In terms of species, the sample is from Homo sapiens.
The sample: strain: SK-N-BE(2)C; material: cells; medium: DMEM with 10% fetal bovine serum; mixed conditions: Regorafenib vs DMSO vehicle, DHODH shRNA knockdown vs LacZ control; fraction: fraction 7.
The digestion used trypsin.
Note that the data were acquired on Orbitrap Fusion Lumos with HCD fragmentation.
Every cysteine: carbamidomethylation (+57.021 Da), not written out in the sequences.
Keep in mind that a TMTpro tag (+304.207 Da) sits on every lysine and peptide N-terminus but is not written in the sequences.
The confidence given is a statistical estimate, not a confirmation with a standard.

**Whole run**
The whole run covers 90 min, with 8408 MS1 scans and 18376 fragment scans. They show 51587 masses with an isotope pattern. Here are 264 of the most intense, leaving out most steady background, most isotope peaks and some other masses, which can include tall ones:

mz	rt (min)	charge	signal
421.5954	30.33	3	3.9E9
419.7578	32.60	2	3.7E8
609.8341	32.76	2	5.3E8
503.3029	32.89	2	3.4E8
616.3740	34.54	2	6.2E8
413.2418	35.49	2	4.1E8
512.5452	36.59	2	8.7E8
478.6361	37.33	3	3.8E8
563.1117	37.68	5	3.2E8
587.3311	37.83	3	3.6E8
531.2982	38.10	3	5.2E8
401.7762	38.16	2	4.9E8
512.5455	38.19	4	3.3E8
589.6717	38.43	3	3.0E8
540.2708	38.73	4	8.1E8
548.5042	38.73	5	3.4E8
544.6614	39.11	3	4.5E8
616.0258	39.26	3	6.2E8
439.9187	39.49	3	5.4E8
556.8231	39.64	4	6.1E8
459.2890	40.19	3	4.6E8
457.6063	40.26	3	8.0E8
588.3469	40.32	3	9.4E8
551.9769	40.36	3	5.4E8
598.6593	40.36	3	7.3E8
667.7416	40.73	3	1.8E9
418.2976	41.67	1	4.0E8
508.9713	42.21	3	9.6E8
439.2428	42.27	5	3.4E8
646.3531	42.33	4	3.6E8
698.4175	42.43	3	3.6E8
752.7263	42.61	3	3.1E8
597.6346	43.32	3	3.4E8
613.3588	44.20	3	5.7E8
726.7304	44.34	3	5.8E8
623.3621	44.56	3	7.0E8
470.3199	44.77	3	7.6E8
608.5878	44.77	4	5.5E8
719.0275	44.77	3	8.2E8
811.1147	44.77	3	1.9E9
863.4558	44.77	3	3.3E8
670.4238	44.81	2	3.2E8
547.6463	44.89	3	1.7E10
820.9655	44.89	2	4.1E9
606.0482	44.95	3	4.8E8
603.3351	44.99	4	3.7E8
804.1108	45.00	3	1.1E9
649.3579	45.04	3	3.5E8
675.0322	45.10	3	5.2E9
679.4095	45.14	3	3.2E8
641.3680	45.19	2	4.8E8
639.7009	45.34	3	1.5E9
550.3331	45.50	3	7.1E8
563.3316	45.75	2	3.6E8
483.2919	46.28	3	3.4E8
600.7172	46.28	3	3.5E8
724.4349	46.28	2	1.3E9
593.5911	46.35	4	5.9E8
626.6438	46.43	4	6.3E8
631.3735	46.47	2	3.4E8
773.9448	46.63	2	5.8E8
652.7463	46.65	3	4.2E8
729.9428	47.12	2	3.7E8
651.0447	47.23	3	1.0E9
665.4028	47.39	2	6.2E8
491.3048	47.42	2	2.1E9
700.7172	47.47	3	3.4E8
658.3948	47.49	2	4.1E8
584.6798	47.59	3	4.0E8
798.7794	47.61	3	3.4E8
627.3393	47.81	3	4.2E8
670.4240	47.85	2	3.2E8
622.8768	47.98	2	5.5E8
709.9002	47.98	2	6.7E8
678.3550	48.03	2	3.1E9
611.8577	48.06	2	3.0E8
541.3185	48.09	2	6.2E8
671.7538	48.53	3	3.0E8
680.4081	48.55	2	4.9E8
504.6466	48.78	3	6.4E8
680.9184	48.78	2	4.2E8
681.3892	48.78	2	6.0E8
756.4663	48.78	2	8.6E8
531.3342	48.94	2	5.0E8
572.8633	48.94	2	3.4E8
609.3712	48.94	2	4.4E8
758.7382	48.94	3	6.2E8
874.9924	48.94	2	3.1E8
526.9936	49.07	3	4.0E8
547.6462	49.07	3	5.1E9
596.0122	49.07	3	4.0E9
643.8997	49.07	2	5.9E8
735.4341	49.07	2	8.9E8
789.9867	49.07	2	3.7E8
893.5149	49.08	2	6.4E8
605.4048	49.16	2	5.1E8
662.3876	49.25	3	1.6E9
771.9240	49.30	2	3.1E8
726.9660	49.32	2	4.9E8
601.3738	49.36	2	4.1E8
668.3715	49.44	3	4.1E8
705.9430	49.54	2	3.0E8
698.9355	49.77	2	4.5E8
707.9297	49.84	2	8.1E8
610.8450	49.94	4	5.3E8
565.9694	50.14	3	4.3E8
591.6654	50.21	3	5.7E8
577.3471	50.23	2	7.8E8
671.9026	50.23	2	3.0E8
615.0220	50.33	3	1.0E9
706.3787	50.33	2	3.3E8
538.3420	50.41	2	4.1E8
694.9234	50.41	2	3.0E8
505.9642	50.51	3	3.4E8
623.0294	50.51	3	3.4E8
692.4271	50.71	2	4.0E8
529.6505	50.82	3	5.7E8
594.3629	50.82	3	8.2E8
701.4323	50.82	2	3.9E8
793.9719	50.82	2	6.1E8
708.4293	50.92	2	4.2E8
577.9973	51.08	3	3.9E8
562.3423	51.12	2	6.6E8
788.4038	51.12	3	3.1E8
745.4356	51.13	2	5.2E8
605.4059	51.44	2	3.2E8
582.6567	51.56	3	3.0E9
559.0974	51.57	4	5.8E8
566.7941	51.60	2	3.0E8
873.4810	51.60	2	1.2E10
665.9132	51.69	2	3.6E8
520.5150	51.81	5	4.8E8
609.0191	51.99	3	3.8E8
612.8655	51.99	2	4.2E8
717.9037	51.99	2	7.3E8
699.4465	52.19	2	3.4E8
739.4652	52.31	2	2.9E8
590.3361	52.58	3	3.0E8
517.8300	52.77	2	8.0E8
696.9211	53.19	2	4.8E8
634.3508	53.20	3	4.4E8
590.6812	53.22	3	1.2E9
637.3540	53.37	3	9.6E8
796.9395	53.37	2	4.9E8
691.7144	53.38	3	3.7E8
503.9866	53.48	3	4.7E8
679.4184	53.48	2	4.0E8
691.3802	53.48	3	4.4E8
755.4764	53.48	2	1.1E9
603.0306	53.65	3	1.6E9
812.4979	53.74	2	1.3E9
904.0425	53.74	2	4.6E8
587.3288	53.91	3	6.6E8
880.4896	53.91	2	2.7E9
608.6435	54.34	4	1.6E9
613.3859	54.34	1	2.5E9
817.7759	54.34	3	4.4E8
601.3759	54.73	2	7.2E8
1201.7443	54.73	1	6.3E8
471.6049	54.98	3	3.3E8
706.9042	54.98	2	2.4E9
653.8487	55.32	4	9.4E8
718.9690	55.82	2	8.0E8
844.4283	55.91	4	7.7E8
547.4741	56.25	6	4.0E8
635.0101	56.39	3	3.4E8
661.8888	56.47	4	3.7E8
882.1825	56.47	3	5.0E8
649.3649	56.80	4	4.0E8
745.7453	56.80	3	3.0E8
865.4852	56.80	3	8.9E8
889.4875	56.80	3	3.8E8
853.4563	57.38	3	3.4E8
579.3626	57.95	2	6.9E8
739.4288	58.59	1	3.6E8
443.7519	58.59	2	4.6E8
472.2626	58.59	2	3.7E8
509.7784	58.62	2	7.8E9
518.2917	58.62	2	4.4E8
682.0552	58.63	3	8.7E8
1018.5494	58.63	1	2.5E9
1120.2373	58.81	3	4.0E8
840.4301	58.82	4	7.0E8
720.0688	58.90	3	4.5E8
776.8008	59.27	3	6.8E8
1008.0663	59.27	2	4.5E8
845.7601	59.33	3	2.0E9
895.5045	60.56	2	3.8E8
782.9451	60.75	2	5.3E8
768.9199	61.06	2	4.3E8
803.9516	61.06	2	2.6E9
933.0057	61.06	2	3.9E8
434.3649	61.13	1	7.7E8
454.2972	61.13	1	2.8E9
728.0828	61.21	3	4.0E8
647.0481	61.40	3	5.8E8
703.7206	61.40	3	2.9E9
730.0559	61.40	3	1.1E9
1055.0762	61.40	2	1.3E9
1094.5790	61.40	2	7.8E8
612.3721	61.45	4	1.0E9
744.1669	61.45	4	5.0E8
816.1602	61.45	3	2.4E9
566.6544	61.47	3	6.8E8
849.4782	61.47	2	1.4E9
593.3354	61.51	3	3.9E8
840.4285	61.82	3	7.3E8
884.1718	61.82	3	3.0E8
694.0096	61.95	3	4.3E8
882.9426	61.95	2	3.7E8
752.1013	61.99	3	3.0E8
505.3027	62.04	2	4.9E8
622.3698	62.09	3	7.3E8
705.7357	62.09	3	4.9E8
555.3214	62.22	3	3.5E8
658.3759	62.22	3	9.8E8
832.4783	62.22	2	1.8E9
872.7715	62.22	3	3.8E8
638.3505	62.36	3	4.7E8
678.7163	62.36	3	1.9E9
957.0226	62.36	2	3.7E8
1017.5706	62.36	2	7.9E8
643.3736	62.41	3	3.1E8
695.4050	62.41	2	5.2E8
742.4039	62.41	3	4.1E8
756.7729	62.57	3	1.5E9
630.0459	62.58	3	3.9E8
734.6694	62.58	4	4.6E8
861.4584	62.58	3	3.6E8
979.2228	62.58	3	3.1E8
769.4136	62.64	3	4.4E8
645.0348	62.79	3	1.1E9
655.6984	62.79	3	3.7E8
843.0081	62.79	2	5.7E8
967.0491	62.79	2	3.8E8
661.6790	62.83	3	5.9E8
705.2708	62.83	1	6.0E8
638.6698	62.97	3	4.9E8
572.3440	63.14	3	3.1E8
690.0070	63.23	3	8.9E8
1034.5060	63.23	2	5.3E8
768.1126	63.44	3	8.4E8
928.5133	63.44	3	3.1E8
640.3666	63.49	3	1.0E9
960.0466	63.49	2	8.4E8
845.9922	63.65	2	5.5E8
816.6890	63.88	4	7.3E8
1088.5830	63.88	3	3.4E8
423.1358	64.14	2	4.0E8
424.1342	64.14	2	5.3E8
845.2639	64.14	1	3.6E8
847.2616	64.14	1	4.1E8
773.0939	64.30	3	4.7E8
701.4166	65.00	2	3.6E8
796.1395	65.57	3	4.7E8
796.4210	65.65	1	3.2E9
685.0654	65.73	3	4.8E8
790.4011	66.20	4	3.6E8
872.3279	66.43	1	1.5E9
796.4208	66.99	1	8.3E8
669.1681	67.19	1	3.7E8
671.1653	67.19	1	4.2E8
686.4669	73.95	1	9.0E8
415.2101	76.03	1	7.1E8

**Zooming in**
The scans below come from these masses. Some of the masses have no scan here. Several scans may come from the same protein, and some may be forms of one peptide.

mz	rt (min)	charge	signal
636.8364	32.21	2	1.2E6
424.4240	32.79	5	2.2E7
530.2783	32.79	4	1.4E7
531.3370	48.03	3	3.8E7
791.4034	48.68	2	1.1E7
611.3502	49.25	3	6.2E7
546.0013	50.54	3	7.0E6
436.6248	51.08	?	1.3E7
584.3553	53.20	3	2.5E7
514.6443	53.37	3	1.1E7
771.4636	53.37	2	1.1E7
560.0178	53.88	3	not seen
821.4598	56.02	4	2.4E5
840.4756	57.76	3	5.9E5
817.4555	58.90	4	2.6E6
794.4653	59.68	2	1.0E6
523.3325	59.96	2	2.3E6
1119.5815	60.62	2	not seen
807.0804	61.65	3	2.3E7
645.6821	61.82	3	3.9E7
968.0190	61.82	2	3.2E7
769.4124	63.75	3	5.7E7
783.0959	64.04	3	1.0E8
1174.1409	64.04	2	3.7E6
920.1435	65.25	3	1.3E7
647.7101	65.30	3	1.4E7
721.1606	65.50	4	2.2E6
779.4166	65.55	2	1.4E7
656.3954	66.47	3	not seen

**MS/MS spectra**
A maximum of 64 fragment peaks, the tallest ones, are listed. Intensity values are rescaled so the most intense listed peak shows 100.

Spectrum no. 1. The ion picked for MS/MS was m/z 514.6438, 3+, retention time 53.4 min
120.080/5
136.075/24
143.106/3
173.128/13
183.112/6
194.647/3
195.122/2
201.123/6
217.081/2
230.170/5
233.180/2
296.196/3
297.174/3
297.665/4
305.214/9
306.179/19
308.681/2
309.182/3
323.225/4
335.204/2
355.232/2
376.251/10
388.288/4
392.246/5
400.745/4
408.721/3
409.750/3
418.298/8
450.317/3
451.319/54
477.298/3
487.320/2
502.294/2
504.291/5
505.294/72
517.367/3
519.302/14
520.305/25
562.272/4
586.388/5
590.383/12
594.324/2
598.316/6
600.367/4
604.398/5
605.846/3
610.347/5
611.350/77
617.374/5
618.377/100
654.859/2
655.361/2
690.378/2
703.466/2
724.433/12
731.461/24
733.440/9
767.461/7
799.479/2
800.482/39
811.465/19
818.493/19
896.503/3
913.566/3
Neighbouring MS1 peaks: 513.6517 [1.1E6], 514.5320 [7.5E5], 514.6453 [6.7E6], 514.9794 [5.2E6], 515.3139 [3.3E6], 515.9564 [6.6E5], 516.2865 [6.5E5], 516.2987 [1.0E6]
Fragment assignments: [(451.32, "y1 +K"), (611.35, "y2 +C"), (306.18, "y2 2+"), (724.43, "y3 +L"), (811.47, "y4 +S"), (376.25, "b1 +A"), (505.29, "b2 +E"), (618.38, "b3 +I"), (731.46, "b4 +I"), (818.49, "b5 +S"), (594.32, "y2-NH3"), (297.67, "y2-NH3 2+"), (600.37, "b3-H2O"), (800.48, "b5-H2O"), (913.57, "b6-H2O"), (477.30, "a2"), (590.38, "a3"), (703.47, "a4"), (173.13, "internal-IS-CO"), (183.11, "internal-IS-H2O"), (201.12, "internal-IS"), (305.21, "intact tag")]
Candidate peptides:
#1 AEIISLCK: 99%
From: Serrate RNA effector molecule homolog (SRRT, Q9BXP5)

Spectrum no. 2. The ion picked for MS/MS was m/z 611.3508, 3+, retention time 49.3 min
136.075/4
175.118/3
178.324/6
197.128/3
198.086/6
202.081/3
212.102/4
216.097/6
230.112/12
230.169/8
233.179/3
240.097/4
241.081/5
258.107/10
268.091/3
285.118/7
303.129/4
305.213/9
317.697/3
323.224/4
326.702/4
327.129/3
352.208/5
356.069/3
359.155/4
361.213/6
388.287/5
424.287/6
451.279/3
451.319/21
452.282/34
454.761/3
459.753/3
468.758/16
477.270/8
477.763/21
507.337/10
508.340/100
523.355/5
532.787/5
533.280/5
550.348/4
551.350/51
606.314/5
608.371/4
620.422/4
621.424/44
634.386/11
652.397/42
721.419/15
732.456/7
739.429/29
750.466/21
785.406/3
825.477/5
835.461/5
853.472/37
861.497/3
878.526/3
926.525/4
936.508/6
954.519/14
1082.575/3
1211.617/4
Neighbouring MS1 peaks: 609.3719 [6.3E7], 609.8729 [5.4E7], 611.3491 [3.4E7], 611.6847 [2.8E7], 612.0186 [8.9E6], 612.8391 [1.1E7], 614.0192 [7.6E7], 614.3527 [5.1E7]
Fragment assignments: [(451.32, "y1 +K"), (508.34, "y2 +G"), (621.42, "y3 +L"), (750.47, "y4 +E"), (878.53, "y5 +Q"), (452.28, "b1 +F"), (551.35, "b2 +V"), (652.40, "b3 +T"), (739.43, "b4 +S"), (853.47, "b5 +N"), (954.52, "b6 +T"), (1082.58, "b7 +Q"), (1211.62, "b8 +E"), (732.46, "y4-H2O"), (861.50, "y5-NH3"), (634.39, "b3-H2O"), (721.42, "b4-H2O"), (835.46, "b5-H2O"), (936.51, "b6-H2O"), (424.29, "a1"), (523.36, "a2"), (825.48, "a5"), (926.53, "a6"), (198.09, "internal-NT-H2O"), (202.08, "internal-SN"), (212.10, "internal-TQ-H2O"), (216.10, "internal-NT"), (230.11, "internal-TQ"), (240.10, "internal-QE-H2O"), (258.11, "internal-QE"), (285.12, "internal-TSN-H2O"), (303.13, "internal-TSN"), (359.16, "internal-TQE"), (305.21, "intact tag")]
Candidate peptides:
#1 FVTSNTQELGK: 99%
From: Serrate RNA effector molecule homolog (SRRT, Q9BXP5)

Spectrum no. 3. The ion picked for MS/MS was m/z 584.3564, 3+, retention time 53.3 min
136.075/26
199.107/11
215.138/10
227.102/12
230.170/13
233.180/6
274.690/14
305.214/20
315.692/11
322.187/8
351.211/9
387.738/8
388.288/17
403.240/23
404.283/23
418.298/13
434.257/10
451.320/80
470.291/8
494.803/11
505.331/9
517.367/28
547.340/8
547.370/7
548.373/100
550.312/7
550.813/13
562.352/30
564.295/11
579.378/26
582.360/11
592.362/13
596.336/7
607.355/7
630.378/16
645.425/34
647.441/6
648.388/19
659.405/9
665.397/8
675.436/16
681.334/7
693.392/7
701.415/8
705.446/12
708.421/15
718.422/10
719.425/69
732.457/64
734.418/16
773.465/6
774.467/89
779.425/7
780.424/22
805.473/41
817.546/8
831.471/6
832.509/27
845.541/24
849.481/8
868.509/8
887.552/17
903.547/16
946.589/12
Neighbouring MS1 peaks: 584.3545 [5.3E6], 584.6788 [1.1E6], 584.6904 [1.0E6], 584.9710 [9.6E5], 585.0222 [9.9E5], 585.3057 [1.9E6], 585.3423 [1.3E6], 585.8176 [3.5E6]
Fragment assignments: [(451.32, "y1 +K"), (579.38, "y2 +Q"), (708.42, "y3 +E"), (805.47, "y4 +P"), (403.24, "y4 2+"), (418.30, "b1 +I"), (505.33, "b2 +S"), (562.35, "b3 +G"), (675.44, "b4 +L"), (732.46, "b5 +G"), (845.54, "b6 +L"), (946.59, "b7 +T"), (647.44, "a4"), (817.55, "a6"), (305.21, "intact tag")]
Candidate peptides:
#1 ISGLGLTPEQK: 99%
From: Apoptosis-inducing factor 1, mitochondrial (AIFM1, O95831)

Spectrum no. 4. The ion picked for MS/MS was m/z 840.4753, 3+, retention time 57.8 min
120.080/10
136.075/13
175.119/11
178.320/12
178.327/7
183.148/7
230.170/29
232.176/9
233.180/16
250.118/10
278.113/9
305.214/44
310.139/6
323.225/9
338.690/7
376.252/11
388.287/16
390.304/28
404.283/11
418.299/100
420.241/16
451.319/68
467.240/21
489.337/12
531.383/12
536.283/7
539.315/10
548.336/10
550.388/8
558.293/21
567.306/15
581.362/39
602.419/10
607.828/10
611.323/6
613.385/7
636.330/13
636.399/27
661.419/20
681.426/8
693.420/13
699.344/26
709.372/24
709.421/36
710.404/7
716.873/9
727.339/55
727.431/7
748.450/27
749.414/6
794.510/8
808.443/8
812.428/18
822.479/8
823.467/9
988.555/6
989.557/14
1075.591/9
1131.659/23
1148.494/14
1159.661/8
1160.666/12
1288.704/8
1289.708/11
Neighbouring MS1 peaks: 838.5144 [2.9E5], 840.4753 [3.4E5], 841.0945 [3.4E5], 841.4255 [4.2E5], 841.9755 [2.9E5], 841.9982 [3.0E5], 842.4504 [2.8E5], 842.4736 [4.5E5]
Fragment assignments: [(175.12, "y1 +R"), (709.37, "y6"), (808.44, "y7 +V"), (1131.66, "y10 +PIL"), (548.34, "b3 +GSV"), (661.42, "b4 +I"), (748.45, "b5 +S"), (1075.59, "b8 +PTE"), (305.21, "intact tag")]
Candidate peptides:
#1 GSVISPTELEAPILVPHTAQR: 90%
From: Vacuolar protein sorting-associated protein 52 homolog (VPS52, Q8N1B4)

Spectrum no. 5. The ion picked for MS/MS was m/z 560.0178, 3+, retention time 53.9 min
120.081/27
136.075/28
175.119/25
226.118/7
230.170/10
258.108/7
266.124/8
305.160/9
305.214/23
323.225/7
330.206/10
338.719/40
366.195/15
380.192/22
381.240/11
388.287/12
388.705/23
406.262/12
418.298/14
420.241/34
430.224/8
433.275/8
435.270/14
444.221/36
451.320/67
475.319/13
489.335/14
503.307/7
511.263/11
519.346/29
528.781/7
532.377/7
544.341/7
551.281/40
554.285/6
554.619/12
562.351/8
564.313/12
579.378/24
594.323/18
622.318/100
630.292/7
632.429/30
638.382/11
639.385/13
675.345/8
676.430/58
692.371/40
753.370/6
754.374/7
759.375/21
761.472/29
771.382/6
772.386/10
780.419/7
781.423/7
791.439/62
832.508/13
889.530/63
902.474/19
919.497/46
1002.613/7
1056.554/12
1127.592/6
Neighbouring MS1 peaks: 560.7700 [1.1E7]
Fragment assignments: [(451.32, "y1 +K"), (579.38, "y2 +Q"), (676.43, "y3 +P"), (338.72, "y3 2+"), (406.26, "b1 +T"), (519.35, "b2 +L"), (632.43, "b3 +I"), (761.47, "b4 +E"), (832.51, "b5 +A"), (889.53, "b6 +G"), (1002.61, "b7 +L"), (562.35, "y2-NH3"), (330.21, "y3-NH3 2+"), (258.11, "internal-EAG"), (305.21, "intact tag")]
Candidate peptides:
#1 TLIEAGLPQK: 99%
From: Heterogeneous nuclear ribonucleoprotein R (HNRNPR, O43390)
Probably co-isolated: DMAHQVQELFR (3+, m/z 559.96): y1 175.12, y3 435.27, b2 551.28, y4 564.31, b3 622.32, y5 692.37, b4 759.38, y6 791.44, y7 919.50, y8 1056.55, y9 1127.59

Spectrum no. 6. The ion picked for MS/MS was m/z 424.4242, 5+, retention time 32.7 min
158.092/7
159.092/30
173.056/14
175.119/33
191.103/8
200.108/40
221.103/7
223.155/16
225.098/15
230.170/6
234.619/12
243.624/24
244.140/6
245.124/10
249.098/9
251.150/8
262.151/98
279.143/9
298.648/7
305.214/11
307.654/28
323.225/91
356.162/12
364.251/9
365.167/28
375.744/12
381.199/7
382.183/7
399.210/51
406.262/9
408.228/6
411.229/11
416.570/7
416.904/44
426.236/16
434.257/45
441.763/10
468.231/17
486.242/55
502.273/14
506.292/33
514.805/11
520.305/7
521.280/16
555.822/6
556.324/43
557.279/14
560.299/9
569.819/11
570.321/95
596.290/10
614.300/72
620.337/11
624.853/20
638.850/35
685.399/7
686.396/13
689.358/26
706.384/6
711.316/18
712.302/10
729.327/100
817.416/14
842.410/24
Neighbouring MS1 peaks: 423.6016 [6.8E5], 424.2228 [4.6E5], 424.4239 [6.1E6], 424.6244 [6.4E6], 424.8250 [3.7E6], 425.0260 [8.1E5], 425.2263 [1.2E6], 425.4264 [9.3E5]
Fragment assignments: [(175.12, "y1 +R"), (570.32, "y7 2+"), (434.26, "b1 +E"), (521.28, "b2 +S"), (158.09, "y1-NH3"), (406.26, "a1"), (305.21, "intact tag")]
Candidate peptides:
#1 ESLSEEEAQKM(ox)GR: 90%
From: Serrate RNA effector molecule homolog (SRRT, Q9BXP5)

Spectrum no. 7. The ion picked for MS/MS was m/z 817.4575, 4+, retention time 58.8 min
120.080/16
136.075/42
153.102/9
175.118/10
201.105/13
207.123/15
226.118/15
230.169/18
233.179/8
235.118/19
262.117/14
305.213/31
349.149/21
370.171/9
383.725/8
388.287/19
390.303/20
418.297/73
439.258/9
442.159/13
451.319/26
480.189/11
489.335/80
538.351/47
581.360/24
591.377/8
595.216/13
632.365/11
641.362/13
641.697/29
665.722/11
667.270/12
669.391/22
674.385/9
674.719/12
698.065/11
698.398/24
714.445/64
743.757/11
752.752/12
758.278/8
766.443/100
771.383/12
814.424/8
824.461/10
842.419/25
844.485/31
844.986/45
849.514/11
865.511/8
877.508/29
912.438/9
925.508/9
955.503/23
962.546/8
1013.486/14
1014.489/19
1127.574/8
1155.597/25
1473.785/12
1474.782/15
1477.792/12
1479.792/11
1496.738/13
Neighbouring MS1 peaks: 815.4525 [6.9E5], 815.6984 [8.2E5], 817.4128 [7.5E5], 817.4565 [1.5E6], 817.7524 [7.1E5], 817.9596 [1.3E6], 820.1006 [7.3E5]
Fragment assignments: [(451.32, "y1 +K"), (538.35, "y2 +S"), (669.39, "y3 +M"), (766.44, "y4 +P"), (383.73, "y4 2+"), (865.51, "y5 +V"), (418.30, "b1 +I"), (581.36, "b2 +Y"), (824.46, "b4 +WG"), (925.51, "b5 +T"), (844.49, "b10 2+"), (641.36, "b12 3+ +PH"), (674.39, "b13 3+ +V"), (698.07, "b14 3+ +A"), (390.30, "a1"), (591.38, "internal-TGK"), (120.08, "F immonium"), (136.08, "Y immonium"), (305.21, "intact tag"), (641.70, "b12 3+ isotope"), (674.72, "b13 3+ isotope"), (698.40, "b14 3+ isotope"), (844.99, "b10 2+ isotope")]
Candidate peptides:
#1 IYWGTATTGKPHVAYFVPMSK: 99%
From: Tyrosine--tRNA ligase, cytoplasmic (YARS1, P54577)
Probably co-isolated: YESSALPSGQLTSLSEYASR (3+, m/z 817.42): y1 175.12, b4 771.38, b5 842.42, y8 912.44, b6 955.50, y9 1013.49

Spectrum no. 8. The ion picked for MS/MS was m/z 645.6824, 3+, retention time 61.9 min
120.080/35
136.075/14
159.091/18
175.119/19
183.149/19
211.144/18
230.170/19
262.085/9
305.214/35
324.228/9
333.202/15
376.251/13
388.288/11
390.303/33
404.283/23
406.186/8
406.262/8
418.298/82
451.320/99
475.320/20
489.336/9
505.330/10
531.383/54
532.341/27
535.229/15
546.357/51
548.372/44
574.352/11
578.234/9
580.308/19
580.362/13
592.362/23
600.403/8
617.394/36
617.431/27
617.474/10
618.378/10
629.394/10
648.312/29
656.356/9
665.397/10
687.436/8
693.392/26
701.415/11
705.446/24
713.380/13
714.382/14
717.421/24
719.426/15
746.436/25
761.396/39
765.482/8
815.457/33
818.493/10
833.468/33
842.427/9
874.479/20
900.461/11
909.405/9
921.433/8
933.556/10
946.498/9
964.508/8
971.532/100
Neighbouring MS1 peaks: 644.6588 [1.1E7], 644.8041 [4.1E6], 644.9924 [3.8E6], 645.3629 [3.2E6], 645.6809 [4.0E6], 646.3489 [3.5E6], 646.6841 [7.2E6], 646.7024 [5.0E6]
Fragment assignments: [(175.12, "y1 +R"), (406.19, "y3 +CA"), (535.23, "y4 +E"), (648.31, "y5 +L"), (761.40, "y6 +L"), (874.48, "y7 +L"), (971.53, "y8 +P"), (404.28, "b1 +V"), (475.32, "b2 +A"), (546.36, "b3 +A"), (617.39, "b4 +A"), (746.44, "b5 +E"), (833.47, "b6 +S"), (964.51, "b7 +M"), (815.46, "b6-H2O"), (946.50, "b7-H2O"), (324.23, "internal-PLL"), (305.21, "intact tag")]
Candidate peptides:
#1 VAAAESMPLLLECAR: 99%
From: Importin-5 (IPO5, O00410)

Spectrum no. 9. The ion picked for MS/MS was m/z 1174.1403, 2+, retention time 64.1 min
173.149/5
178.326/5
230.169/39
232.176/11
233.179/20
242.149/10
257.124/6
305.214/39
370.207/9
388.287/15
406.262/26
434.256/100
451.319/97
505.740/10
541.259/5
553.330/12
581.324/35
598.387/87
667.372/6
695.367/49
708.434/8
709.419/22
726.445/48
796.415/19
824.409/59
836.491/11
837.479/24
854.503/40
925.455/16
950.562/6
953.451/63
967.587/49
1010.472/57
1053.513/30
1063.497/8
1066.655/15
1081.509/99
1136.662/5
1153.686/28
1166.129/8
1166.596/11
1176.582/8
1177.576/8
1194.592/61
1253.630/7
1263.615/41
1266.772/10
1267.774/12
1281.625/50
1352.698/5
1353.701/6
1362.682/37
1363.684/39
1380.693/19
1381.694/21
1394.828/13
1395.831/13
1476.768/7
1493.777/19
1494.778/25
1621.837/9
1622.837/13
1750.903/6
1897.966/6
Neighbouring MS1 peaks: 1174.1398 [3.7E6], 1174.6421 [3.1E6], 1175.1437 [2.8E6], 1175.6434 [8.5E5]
Fragment assignments: [(451.32, "y1 +K"), (598.39, "y2 +F"), (726.45, "y3 +Q"), (854.50, "y4 +Q"), (967.59, "y5 +L"), (1066.66, "y6 +V"), (1153.69, "y7 +S"), (1266.77, "y8 +L"), (1394.83, "y10 +GA"), (434.26, "b1 +E"), (581.32, "b2 +F"), (695.37, "b3 +N"), (824.41, "b4 +E"), (953.45, "b5 +E"), (1010.47, "b6 +G"), (1081.51, "b7 +A"), (1194.59, "b8 +L"), (1281.63, "b9 +S"), (1380.69, "b10 +V"), (1493.78, "b11 +L"), (1621.84, "b12 +Q"), (708.43, "y3-H2O"), (709.42, "y3-NH3"), (836.49, "y4-H2O"), (837.48, "y4-NH3"), (950.56, "y5-NH3"), (1136.66, "y7-NH3"), (1063.50, "b7-H2O"), (1176.58, "b8-H2O"), (1177.58, "b8-NH3"), (1263.62, "b9-H2O"), (1362.68, "b10-H2O"), (406.26, "a1"), (553.33, "a2"), (667.37, "a3"), (796.42, "a4"), (925.46, "a5"), (1053.51, "a7"), (1166.60, "a8"), (1253.63, "a9"), (1352.70, "a10"), (242.15, "internal-LQ"), (257.12, "internal-QQ"), (370.21, "internal-LQQ"), (305.21, "intact tag"), (1267.77, "y8 isotope"), (1353.70, "a10 isotope"), (1363.68, "b10-H2O isotope"), (1381.69, "b10 isotope"), (1395.83, "y10 isotope"), (1494.78, "b11 isotope"), (1622.84, "b12 isotope")]
Candidate peptides:
#1 EFNEEGALSVLQQFK: 99%
From: Heterogeneous nuclear ribonucleoprotein R (HNRNPR, O43390)

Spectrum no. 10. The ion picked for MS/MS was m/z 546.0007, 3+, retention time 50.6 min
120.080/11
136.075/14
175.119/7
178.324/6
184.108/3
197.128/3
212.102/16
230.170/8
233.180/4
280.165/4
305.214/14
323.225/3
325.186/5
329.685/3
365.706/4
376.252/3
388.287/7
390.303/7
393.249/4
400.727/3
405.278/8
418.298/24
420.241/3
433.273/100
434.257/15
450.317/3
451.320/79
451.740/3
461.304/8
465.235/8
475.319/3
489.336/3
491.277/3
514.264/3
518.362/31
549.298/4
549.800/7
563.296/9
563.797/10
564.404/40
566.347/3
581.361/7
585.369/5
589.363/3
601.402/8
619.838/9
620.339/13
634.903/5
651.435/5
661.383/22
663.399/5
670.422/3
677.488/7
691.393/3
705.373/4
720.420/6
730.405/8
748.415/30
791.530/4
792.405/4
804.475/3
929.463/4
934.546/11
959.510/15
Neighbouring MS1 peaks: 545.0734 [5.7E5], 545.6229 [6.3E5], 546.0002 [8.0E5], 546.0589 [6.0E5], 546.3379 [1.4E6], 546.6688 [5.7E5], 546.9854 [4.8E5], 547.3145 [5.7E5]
Fragment assignments: [(451.32, "y1 +K"), (564.40, "y2 +L"), (677.49, "y3 +L"), (791.53, "y4 +N"), (434.26, "b1 +E"), (661.38, "b3 +IN"), (748.42, "b4 +S"), (959.51, "b6 +PN"), (730.41, "b4-H2O"), (720.42, "a4"), (325.19, "internal-PNL"), (305.21, "intact tag")]
Candidate peptides:
#1 EINSPNLLK: 99%
From: Son of sevenless homolog 1 (SOS1, Q07889) (or a close relative)

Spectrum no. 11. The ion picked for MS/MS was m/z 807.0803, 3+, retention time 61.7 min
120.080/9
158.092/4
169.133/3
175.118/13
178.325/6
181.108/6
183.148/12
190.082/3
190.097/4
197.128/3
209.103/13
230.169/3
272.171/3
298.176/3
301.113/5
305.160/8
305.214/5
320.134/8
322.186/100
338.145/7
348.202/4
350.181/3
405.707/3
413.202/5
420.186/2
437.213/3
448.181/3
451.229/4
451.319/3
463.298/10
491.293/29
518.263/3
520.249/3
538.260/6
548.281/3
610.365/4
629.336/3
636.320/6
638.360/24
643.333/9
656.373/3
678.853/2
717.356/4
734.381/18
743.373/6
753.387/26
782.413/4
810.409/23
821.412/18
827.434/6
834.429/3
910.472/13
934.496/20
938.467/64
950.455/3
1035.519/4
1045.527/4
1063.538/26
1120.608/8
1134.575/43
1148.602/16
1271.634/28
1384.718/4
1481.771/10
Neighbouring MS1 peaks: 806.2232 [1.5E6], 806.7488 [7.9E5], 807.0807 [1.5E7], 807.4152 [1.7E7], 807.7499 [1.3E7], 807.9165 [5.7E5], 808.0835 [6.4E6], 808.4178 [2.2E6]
Fragment assignments: [(175.12, "y1 +R"), (322.19, "y2 +F"), (437.21, "y3 +D"), (538.26, "y4 +T"), (734.38, "y6 +PV"), (821.41, "y7 +S"), (934.50, "y8 +L"), (1063.54, "y9 +E"), (1134.58, "y10 +A"), (1271.63, "y11 +H"), (636.32, "y11 2+"), (1384.72, "y12 +I"), (1481.77, "y13 +P"), (491.29, "b1 +W"), (638.36, "b2 +F"), (158.09, "y1-NH3"), (305.16, "y2-NH3"), (420.19, "y3-NH3"), (520.25, "y4-H2O"), (717.36, "y6-NH3"), (1045.53, "y9-H2O"), (834.43, "b12-NH3 2+"), (463.30, "a1"), (610.37, "a2"), (169.13, "internal-PV-CO"), (181.11, "internal-HA-CO"), (197.13, "internal-PV"), (209.10, "internal-HA"), (298.18, "internal-LSP"), (320.13, "internal-HAE-H2O"), (338.15, "internal-HAE"), (348.20, "internal-PIH"), (413.20, "internal-PVTD"), (451.23, "internal-IHAE"), (548.28, "internal-PIHAE"), (120.08, "F immonium"), (305.21, "intact tag")]
Candidate peptides:
#1 WFNGQPIHAELSPVTDFR selected as M+1: 90%
From: Splicing factor U2AF 35 kDa subunit (U2AF1, Q01081)

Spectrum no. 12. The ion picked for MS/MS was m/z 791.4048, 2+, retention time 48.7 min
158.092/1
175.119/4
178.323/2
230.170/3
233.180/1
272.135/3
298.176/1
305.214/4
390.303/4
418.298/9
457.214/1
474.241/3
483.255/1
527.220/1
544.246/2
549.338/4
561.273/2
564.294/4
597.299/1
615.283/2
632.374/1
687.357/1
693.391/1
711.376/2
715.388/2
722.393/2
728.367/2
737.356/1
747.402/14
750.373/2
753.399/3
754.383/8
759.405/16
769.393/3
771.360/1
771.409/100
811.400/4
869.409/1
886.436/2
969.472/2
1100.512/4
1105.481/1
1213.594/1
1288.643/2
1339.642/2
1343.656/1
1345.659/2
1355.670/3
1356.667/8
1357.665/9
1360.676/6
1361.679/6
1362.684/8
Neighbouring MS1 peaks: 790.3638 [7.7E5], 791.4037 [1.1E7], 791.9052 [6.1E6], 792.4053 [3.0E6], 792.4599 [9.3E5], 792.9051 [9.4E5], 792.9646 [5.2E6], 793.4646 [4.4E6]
Fragment assignments: [(175.12, "y1 +R"), (474.24, "y4 +GQN"), (561.27, "y5 +S"), (771.41, "y7 +PL"), (886.44, "y8 +D"), (418.30, "b1 +L"), (549.34, "b2 +M"), (811.40, "b4 +M(ox)D"), (158.09, "y1-NH3"), (272.14, "y2-NH3"), (457.21, "y4-NH3"), (544.25, "y5-NH3"), (753.40, "y7-H2O"), (754.38, "y7-NH3"), (869.41, "y8-NH3"), (969.47, "y9-CH4SO"), (1100.51, "y10-CH4SO"), (632.37, "b3-CH4SO"), (747.40, "b4-CH4SO"), (390.30, "a1"), (759.41, "p-CH4SO 2+"), (298.18, "internal-PLS"), (483.26, "internal-PLSGQ"), (597.30, "internal-PLSGQN"), (305.21, "intact tag")]
Candidate peptides:
#1 LMM(ox)DPLSGQNR: 95%
From: Heterogeneous nuclear ribonucleoprotein R (HNRNPR, O43390)

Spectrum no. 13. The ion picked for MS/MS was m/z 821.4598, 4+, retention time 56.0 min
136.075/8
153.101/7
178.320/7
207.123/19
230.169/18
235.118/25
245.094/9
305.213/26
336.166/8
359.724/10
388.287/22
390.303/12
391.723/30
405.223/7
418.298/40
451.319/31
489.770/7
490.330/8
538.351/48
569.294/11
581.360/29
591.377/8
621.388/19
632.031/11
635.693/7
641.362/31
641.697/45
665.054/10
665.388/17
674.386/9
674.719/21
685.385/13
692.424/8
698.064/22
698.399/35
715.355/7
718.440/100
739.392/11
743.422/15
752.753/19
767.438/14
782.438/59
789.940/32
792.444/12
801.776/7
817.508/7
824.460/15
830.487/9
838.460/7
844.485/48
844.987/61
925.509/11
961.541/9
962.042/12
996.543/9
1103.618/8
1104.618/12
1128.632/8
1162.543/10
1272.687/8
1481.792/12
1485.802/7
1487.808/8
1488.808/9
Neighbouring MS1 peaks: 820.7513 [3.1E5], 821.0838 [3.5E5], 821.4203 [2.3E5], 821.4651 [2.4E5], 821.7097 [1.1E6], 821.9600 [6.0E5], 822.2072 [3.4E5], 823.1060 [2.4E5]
Compared with scan 7, the neutral mass is about 16.01 Da heavier. Shared peaks include scan 7's b4, b5, b10 2+, b12 3+, b13 3+, b14 3+, y1 and y2. Moved by the same mass, divided by the ion's charge: scan 7's y3 to 685.39, y4 to 782.44, y4 2+ to 391.72.
Fragment assignments: [(451.32, "y1 +K"), (538.35, "y2 +S"), (685.39, "y3 +M(ox)"), (782.44, "y4 +P"), (391.72, "y4 2+"), (418.30, "b1 +I"), (581.36, "b2 +Y"), (767.44, "b3 +W"), (824.46, "b4 +G"), (925.51, "b5 +T"), (996.54, "b6 +A"), (844.49, "b10 2+"), (961.54, "b12 2+ +PH"), (641.36, "b12 3+"), (674.39, "b13 3+ +V"), (698.06, "b14 3+ +A"), (621.39, "y3-CH4SO"), (718.44, "y4-CH4SO"), (359.72, "y4-CH4SO 2+"), (817.51, "y5-CH4SO"), (390.30, "a1"), (405.22, "internal-PHVA"), (591.38, "internal-TGK"), (692.42, "internal-TTGK"), (715.36, "internal-PHVAYF"), (136.08, "Y immonium"), (305.21, "intact tag"), (641.70, "b12 3+ isotope"), (674.72, "b13 3+ isotope"), (698.40, "b14 3+ isotope"), (844.99, "b10 2+ isotope"), (962.04, "b12 2+ isotope")]
Candidate peptides:
#1 IYWGTATTGKPHVAYFVPM(ox)SK: 99%
From: Tyrosine--tRNA ligase, cytoplasmic (YARS1, P54577)

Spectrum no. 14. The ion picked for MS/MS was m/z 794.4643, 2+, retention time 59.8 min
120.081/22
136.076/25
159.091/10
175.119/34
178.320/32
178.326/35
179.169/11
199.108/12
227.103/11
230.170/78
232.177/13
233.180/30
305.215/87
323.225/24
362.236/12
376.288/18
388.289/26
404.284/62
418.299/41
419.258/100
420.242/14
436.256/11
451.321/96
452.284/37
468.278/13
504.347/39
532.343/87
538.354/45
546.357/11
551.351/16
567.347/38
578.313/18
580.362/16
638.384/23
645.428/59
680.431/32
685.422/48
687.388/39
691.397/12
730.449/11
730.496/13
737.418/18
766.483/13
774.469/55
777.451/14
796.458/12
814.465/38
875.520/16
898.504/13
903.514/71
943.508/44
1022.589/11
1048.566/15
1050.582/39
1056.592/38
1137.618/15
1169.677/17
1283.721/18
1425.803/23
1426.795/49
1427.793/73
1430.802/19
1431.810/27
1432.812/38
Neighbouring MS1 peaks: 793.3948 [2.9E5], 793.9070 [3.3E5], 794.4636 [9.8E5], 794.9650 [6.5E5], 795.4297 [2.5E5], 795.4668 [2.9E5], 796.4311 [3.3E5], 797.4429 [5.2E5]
Fragment assignments: [(451.32, "y1 +K"), (538.35, "y2 +S"), (685.42, "y3 +F"), (814.47, "y4 +E"), (943.51, "y5 +E"), (1056.59, "y6 +L"), (1169.68, "y7 +I"), (419.26, "b1 +N"), (532.34, "b2 +I"), (645.43, "b3 +L"), (774.47, "b4 +E"), (903.51, "b5 +E"), (1050.58, "b6 +F"), (1137.62, "b7 +S"), (796.46, "y4-H2O"), (504.35, "a2"), (875.52, "a5"), (1022.59, "a6"), (120.08, "F immonium"), (305.22, "intact tag")]
Candidate peptides:
#1 NILEEFSK: 99%
From: Heterogeneous nuclear ribonucleoprotein R (HNRNPR, O43390)

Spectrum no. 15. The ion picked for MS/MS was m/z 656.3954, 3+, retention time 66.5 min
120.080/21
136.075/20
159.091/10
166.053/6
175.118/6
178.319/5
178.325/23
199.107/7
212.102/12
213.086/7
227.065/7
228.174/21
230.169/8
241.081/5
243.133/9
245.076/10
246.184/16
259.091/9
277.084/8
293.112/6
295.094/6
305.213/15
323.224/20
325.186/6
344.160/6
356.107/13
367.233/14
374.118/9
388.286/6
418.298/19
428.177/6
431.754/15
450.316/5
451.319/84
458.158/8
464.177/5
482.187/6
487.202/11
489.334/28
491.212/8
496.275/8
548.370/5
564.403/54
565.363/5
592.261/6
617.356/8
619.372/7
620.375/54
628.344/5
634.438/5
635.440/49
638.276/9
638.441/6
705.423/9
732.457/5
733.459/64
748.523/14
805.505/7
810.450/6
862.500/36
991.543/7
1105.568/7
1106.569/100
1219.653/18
Fragment assignments: [(451.32, "y1 +K"), (564.40, "y2 +L"), (635.44, "y3 +A"), (748.52, "y4 +L"), (418.30, "b1 +L"), (489.33, "b2 +A"), (620.38, "b3 +M"), (733.46, "b4 +L"), (862.50, "b5 +E"), (991.54, "b6 +E"), (1106.57, "b7 +D"), (1219.65, "b8 +L"), (227.07, "internal-ED-H2O"), (241.08, "internal-EE-H2O"), (243.13, "internal-LE"), (245.08, "internal-ED"), (259.09, "internal-EE"), (356.11, "internal-EED-H2O"), (374.12, "internal-EED"), (487.20, "internal-LEED"), (305.21, "intact tag")]
Candidate peptides:
#1 LAMLEEDLLALK: 99%
From: 3-hydroxyisobutyryl-CoA hydrolase, mitochondrial (HIBCH, Q6NVY1)

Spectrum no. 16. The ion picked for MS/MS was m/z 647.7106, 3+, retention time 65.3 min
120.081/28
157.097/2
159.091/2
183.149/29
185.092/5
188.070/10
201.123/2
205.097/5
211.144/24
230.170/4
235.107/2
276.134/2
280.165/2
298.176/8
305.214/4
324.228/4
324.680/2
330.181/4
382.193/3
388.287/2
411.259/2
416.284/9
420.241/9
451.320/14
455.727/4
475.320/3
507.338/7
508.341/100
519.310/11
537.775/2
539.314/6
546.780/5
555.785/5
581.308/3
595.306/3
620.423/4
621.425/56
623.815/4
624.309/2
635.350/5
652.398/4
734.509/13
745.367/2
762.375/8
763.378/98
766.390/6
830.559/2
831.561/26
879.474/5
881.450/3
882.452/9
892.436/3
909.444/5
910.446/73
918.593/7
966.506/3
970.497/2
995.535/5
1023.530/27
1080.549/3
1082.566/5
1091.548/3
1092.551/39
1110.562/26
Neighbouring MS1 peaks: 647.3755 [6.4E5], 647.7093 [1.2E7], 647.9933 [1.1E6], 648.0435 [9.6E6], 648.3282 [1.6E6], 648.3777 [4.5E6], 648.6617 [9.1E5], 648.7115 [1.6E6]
Fragment assignments: [(451.32, "y1 +K"), (508.34, "y2 +G"), (621.43, "y3 +L"), (734.51, "y4 +L"), (831.56, "y5 +P"), (416.28, "y5 2+"), (918.59, "y6 +S"), (420.24, "b1 +D"), (519.31, "b2 +V"), (763.38, "b4 +ED"), (910.45, "b5 +F"), (1023.53, "b6 +L"), (1110.56, "b7 +S"), (507.34, "y7-H2O 2+"), (745.37, "b4-H2O"), (892.44, "b5-H2O"), (1092.55, "b7-H2O"), (882.45, "a5"), (995.54, "a6"), (1082.57, "a7"), (157.10, "internal-SP-CO"), (183.15, "internal-PL-CO"), (185.09, "internal-SP"), (201.12, "internal-LS"), (211.14, "internal-PL"), (280.17, "internal-LSP-H2O"), (298.18, "internal-LSP"), (324.23, "internal-PLL"), (411.26, "internal-LSPL"), (120.08, "F immonium"), (305.21, "intact tag")]
Candidate peptides:
#1 DVEDFLSPLLGK: 99%
From: Large ribosomal subunit protein mL49 (MRPL49, Q13405)

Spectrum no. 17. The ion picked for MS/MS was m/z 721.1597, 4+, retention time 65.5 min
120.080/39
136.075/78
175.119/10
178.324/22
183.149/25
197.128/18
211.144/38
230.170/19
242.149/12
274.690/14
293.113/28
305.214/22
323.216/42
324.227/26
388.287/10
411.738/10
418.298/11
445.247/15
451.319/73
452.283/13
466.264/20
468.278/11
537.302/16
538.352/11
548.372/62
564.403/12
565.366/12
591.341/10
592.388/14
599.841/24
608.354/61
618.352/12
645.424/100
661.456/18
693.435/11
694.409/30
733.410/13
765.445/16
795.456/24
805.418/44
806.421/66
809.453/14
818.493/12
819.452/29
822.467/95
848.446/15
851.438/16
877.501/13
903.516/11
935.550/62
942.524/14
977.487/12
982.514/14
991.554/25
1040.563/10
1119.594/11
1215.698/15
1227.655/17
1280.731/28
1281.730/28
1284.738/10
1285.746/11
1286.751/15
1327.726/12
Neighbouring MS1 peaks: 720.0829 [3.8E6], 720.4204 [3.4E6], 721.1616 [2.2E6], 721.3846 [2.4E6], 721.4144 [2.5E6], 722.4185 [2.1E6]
Fragment assignments: [(451.32, "y1 +K"), (548.37, "y2 +P"), (274.69, "y2 2+"), (645.42, "y3 +P"), (323.22, "y3 2+"), (903.52, "y6 +SGN"), (1119.59, "y8 +TD"), (452.28, "b1 +F"), (565.37, "b2 +L"), (694.41, "b3 +E"), (765.45, "b4 +A"), (822.47, "b5 +G"), (935.55, "b6 +I"), (1227.66, "b8 +YE"), (183.15, "internal-PI-CO"), (197.13, "internal-VP"), (211.14, "internal-PI"), (242.15, "internal-AGI"), (293.11, "internal-YE"), (324.23, "internal-PII"), (120.08, "F immonium"), (136.08, "Y immonium"), (305.21, "intact tag")]
Candidate peptides:
#1 FLEAGIYEVPIIITDSGNPPK: 99%
From: Cadherin-2 (CDH2, P19022)

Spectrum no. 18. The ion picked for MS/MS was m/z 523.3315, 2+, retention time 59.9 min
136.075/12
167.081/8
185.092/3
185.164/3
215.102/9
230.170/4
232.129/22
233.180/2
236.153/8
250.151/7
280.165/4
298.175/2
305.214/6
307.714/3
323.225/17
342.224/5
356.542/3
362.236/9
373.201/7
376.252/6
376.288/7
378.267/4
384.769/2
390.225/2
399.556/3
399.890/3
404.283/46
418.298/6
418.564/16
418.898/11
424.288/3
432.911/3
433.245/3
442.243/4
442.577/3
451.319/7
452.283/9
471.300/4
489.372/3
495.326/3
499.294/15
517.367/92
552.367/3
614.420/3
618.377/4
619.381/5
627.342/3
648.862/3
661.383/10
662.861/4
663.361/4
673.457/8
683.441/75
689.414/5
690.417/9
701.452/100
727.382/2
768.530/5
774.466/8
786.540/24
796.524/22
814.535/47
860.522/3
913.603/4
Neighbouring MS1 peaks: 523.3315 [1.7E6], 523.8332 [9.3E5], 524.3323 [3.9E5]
Fragment assignments: [(418.30, "b1 +I"), (517.37, "b2 +V"), (614.42, "b3 +P"), (489.37, "a2"), (305.21, "intact tag")]
Candidate peptides:
#1 IVPGAVSV: 75%
From: Kelch-like protein 6 (KLHL6, Q8WZ60), if the peptide is right

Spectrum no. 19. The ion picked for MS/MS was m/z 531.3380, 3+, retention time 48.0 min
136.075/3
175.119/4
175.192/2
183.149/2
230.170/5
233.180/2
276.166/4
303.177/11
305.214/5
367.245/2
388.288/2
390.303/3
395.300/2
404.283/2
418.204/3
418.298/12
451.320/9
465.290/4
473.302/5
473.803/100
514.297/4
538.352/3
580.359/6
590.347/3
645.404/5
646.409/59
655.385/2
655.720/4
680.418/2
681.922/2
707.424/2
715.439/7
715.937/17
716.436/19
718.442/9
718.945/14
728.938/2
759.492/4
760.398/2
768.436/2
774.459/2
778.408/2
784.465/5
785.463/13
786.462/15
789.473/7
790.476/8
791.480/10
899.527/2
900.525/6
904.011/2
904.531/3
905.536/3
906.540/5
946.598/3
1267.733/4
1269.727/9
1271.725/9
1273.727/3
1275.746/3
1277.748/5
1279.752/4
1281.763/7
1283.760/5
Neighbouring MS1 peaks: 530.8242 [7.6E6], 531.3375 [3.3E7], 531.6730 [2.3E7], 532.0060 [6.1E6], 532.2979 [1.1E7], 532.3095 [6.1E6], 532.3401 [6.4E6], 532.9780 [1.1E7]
Fragment assignments: [(451.32, "y1 +K"), (580.36, "y2 +E"), (946.60, "y5 +PIR"), (473.80, "y5 2+"), (418.30, "b1 +L"), (646.41, "b3 +LD"), (465.29, "y5-NH3 2+"), (390.30, "a1"), (367.25, "internal-PIR"), (305.21, "intact tag")]
Candidate peptides:
#1 LLDPIREK: 85%
From: Tyrosine--tRNA ligase, cytoplasmic (YARS1, P54577)

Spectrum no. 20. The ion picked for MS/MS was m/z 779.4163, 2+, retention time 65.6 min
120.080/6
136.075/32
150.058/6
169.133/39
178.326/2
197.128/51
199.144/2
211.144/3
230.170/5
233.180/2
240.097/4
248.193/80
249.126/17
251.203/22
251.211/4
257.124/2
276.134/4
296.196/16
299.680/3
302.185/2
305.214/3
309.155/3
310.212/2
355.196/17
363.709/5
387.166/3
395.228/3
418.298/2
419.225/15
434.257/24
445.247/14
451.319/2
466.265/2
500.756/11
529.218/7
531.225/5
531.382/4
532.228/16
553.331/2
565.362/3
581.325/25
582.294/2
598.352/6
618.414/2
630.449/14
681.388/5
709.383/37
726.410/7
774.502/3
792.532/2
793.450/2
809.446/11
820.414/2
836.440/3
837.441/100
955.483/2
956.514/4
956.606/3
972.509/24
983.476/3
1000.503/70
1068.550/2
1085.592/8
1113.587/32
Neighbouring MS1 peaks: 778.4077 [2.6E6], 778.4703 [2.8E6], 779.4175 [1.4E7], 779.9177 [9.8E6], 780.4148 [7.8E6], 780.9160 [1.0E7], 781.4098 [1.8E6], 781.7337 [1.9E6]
Fragment assignments: [(150.06, "y1 +M"), (249.13, "y2 +V"), (445.25, "y4 +PV"), (434.26, "b1 +E"), (581.33, "b2 +F"), (709.38, "b3 +Q"), (837.44, "b4 +Q"), (1000.50, "b5 +Y"), (1113.59, "b6 +L"), (820.41, "b4-NH3"), (983.48, "b5-NH3"), (553.33, "a2"), (681.39, "a3"), (809.45, "a4"), (972.51, "a5"), (1085.59, "a6"), (169.13, "internal-PV-CO"), (197.13, "internal-PV"), (199.14, "internal-VV"), (211.14, "internal-LP"), (257.12, "internal-QQ"), (276.13, "internal-FQ"), (296.20, "internal-PVV"), (310.21, "internal-LPV"), (120.08, "F immonium"), (136.08, "Y immonium"), (305.21, "intact tag")]
Candidate peptides:
#1 EFQQYLPVVM: 99%
From: Importin-5 (IPO5, O00410)

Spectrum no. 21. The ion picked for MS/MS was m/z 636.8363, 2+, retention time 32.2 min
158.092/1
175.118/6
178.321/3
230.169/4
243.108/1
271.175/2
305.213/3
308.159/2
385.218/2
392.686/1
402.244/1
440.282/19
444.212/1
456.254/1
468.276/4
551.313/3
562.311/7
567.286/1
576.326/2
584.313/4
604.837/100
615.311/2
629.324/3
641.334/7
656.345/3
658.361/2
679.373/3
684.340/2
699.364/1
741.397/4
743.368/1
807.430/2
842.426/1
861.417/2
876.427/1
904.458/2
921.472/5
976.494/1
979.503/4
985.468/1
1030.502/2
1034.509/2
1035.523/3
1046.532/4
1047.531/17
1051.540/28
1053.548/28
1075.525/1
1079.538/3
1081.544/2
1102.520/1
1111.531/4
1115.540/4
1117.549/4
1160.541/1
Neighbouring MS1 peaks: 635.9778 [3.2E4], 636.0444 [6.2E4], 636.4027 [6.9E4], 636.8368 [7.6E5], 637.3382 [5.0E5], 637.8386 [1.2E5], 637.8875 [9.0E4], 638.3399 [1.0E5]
Fragment assignments: [(175.12, "y1 +R"), (402.24, "y3 +NI"), (658.36, "y5 +QQ"), (468.28, "b1 +Y"), (615.31, "b2 +M(ox)"), (743.37, "b3 +Q"), (985.47, "b5 +QN"), (158.09, "y1-NH3"), (271.18, "y2-NH3"), (385.22, "y3-NH3"), (641.33, "y5-NH3"), (741.40, "y6-CH4SO"), (551.31, "b2-CH4SO"), (679.37, "b3-CH4SO"), (807.43, "b4-CH4SO"), (921.47, "b5-CH4SO"), (440.28, "a1"), (604.84, "p-CH4SO 2+"), (305.21, "intact tag")]
Candidate peptides:
#1 YM(ox)QQNIR: 99%
From: Cadherin-2 (CDH2, P19022)

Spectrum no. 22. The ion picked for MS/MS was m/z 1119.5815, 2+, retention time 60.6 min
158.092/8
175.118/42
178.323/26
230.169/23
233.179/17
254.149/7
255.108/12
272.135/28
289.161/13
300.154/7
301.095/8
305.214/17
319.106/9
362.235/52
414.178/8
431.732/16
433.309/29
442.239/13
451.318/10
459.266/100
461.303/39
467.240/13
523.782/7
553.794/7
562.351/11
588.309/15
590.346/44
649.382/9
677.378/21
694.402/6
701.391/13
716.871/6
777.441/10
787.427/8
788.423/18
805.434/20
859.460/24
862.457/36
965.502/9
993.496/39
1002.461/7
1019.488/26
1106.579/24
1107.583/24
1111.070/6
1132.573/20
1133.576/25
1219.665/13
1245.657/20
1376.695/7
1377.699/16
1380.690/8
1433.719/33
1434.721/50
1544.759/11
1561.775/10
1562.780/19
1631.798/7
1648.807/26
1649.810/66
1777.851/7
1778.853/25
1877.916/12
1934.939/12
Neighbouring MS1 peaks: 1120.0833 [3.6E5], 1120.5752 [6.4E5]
Fragment assignments: [(175.12, "y1 +R"), (289.16, "y2 +N"), (459.27, "y4 +GI"), (588.31, "y5 +E"), (701.39, "y6 +I"), (788.42, "y7 +S"), (859.46, "y8 +A"), (1019.49, "y9 +C"), (1132.57, "y10 +L"), (1245.66, "y11 +L"), (1376.70, "y12 +M"), (1433.72, "y13 +G"), (1561.78, "y14 +Q"), (1648.81, "y15 +S"), (1777.85, "y16 +E"), (362.24, "b1 +G"), (461.30, "b2 +V"), (590.35, "b3 +E"), (677.38, "b4 +S"), (805.43, "b5 +Q"), (862.46, "b6 +G"), (993.50, "b7 +M"), (1106.58, "b8 +L"), (1219.67, "b9 +L"), (158.09, "y1-NH3"), (272.14, "y2-NH3"), (442.24, "y4-NH3"), (1002.46, "y9-NH3"), (1544.76, "y14-NH3"), (787.43, "b5-H2O"), (433.31, "a2"), (562.35, "a3"), (649.38, "a4"), (777.44, "a5"), (965.50, "a7"), (1111.07, "p-NH3 2+"), (300.15, "internal-IEG"), (301.10, "internal-CAS-H2O"), (319.11, "internal-CAS"), (305.21, "intact tag"), (1107.58, "b8 isotope"), (1133.58, "y10 isotope"), (1434.72, "y13 isotope")]
Candidate peptides:
#1 GVESQGMLLCASIEGINR: 99%
From: Tyrosine--tRNA ligase, cytoplasmic (YARS1, P54577)

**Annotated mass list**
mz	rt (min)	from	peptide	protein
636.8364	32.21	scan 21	YM(ox)QQNIR	CDH2
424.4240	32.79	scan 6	ESLSEEEAQKM(ox)GR	SRRT
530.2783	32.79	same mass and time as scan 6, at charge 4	ESLSEEEAQKM(ox)GR	SRRT
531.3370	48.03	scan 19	LLDPIREK	YARS1
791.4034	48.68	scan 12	LMM(ox)DPLSGQNR	HNRNPR
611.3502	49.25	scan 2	FVTSNTQELGK	SRRT
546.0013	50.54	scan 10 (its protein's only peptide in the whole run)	EINSPNLLK	SOS1 (or a close relative) (rests on one peptide)
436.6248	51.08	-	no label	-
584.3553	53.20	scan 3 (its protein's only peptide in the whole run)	ISGLGLTPEQK	AIFM1 (rests on one peptide)
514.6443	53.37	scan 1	AEIISLCK	SRRT
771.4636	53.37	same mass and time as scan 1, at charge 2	AEIISLCK	SRRT
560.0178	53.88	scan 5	TLIEAGLPQK	HNRNPR
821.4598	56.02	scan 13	IYWGTATTGKPHVAYFVPM(ox)SK	YARS1
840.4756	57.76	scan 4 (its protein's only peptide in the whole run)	GSVISPTELEAPILVPHTAQR	VPS52 (rests on one peptide)
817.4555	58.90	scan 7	IYWGTATTGKPHVAYFVPMSK	YARS1
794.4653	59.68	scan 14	NILEEFSK	HNRNPR
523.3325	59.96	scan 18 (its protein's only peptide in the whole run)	IVPGAVSV (uncertain)	KLHL6, if the peptide is right (rests on one peptide)
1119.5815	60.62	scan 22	GVESQGMLLCASIEGINR	YARS1
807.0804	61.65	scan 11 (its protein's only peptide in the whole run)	WFNGQPIHAELSPVTDFR selected as M+1	U2AF1 (rests on one peptide)
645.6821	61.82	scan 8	VAAAESMPLLLECAR	IPO5
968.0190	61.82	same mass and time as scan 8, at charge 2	VAAAESMPLLLECAR	IPO5
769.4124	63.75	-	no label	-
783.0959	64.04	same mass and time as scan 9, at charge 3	EFNEEGALSVLQQFK	HNRNPR
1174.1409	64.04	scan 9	EFNEEGALSVLQQFK	HNRNPR
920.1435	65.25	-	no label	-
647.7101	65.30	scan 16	DVEDFLSPLLGK	MRPL49
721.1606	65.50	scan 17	FLEAGIYEVPIIITDSGNPPK	CDH2
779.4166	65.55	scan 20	EFQQYLPVVM	IPO5
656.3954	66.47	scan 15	LAMLEEDLLALK	HIBCH

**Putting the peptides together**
- Scans 1, 2 and 6: 3 peptides of Serrate RNA effector molecule homolog (SRRT, Q9BXP5). These scans cover residues 435-442, 678-690 and 700-710 of its 876 residues.
- Scans 5, 9, 12 and 14: 4 peptides of Heterogeneous nuclear ribonucleoprotein R (HNRNPR, O43390). These scans cover residues 32-41, 70-84, 196-206 and 261-268 of its 633 residues.
- Scans 7, 13, 19 and 22: 3 peptides of Tyrosine--tRNA ligase, cytoplasmic (YARS1, P54577). These scans cover residues 38-58, 320-327 and 433-450 of its 528 residues.
- Scans 8 and 20: 2 peptides of Importin-5 (IPO5, O00410). These scans cover residues 618-627 and 721-735 of its 1097 residues.
- Scans 17 and 21: 2 peptides of Cadherin-2 (CDH2, P19022). These scans cover residues 527-533 and 670-690 of its 906 residues.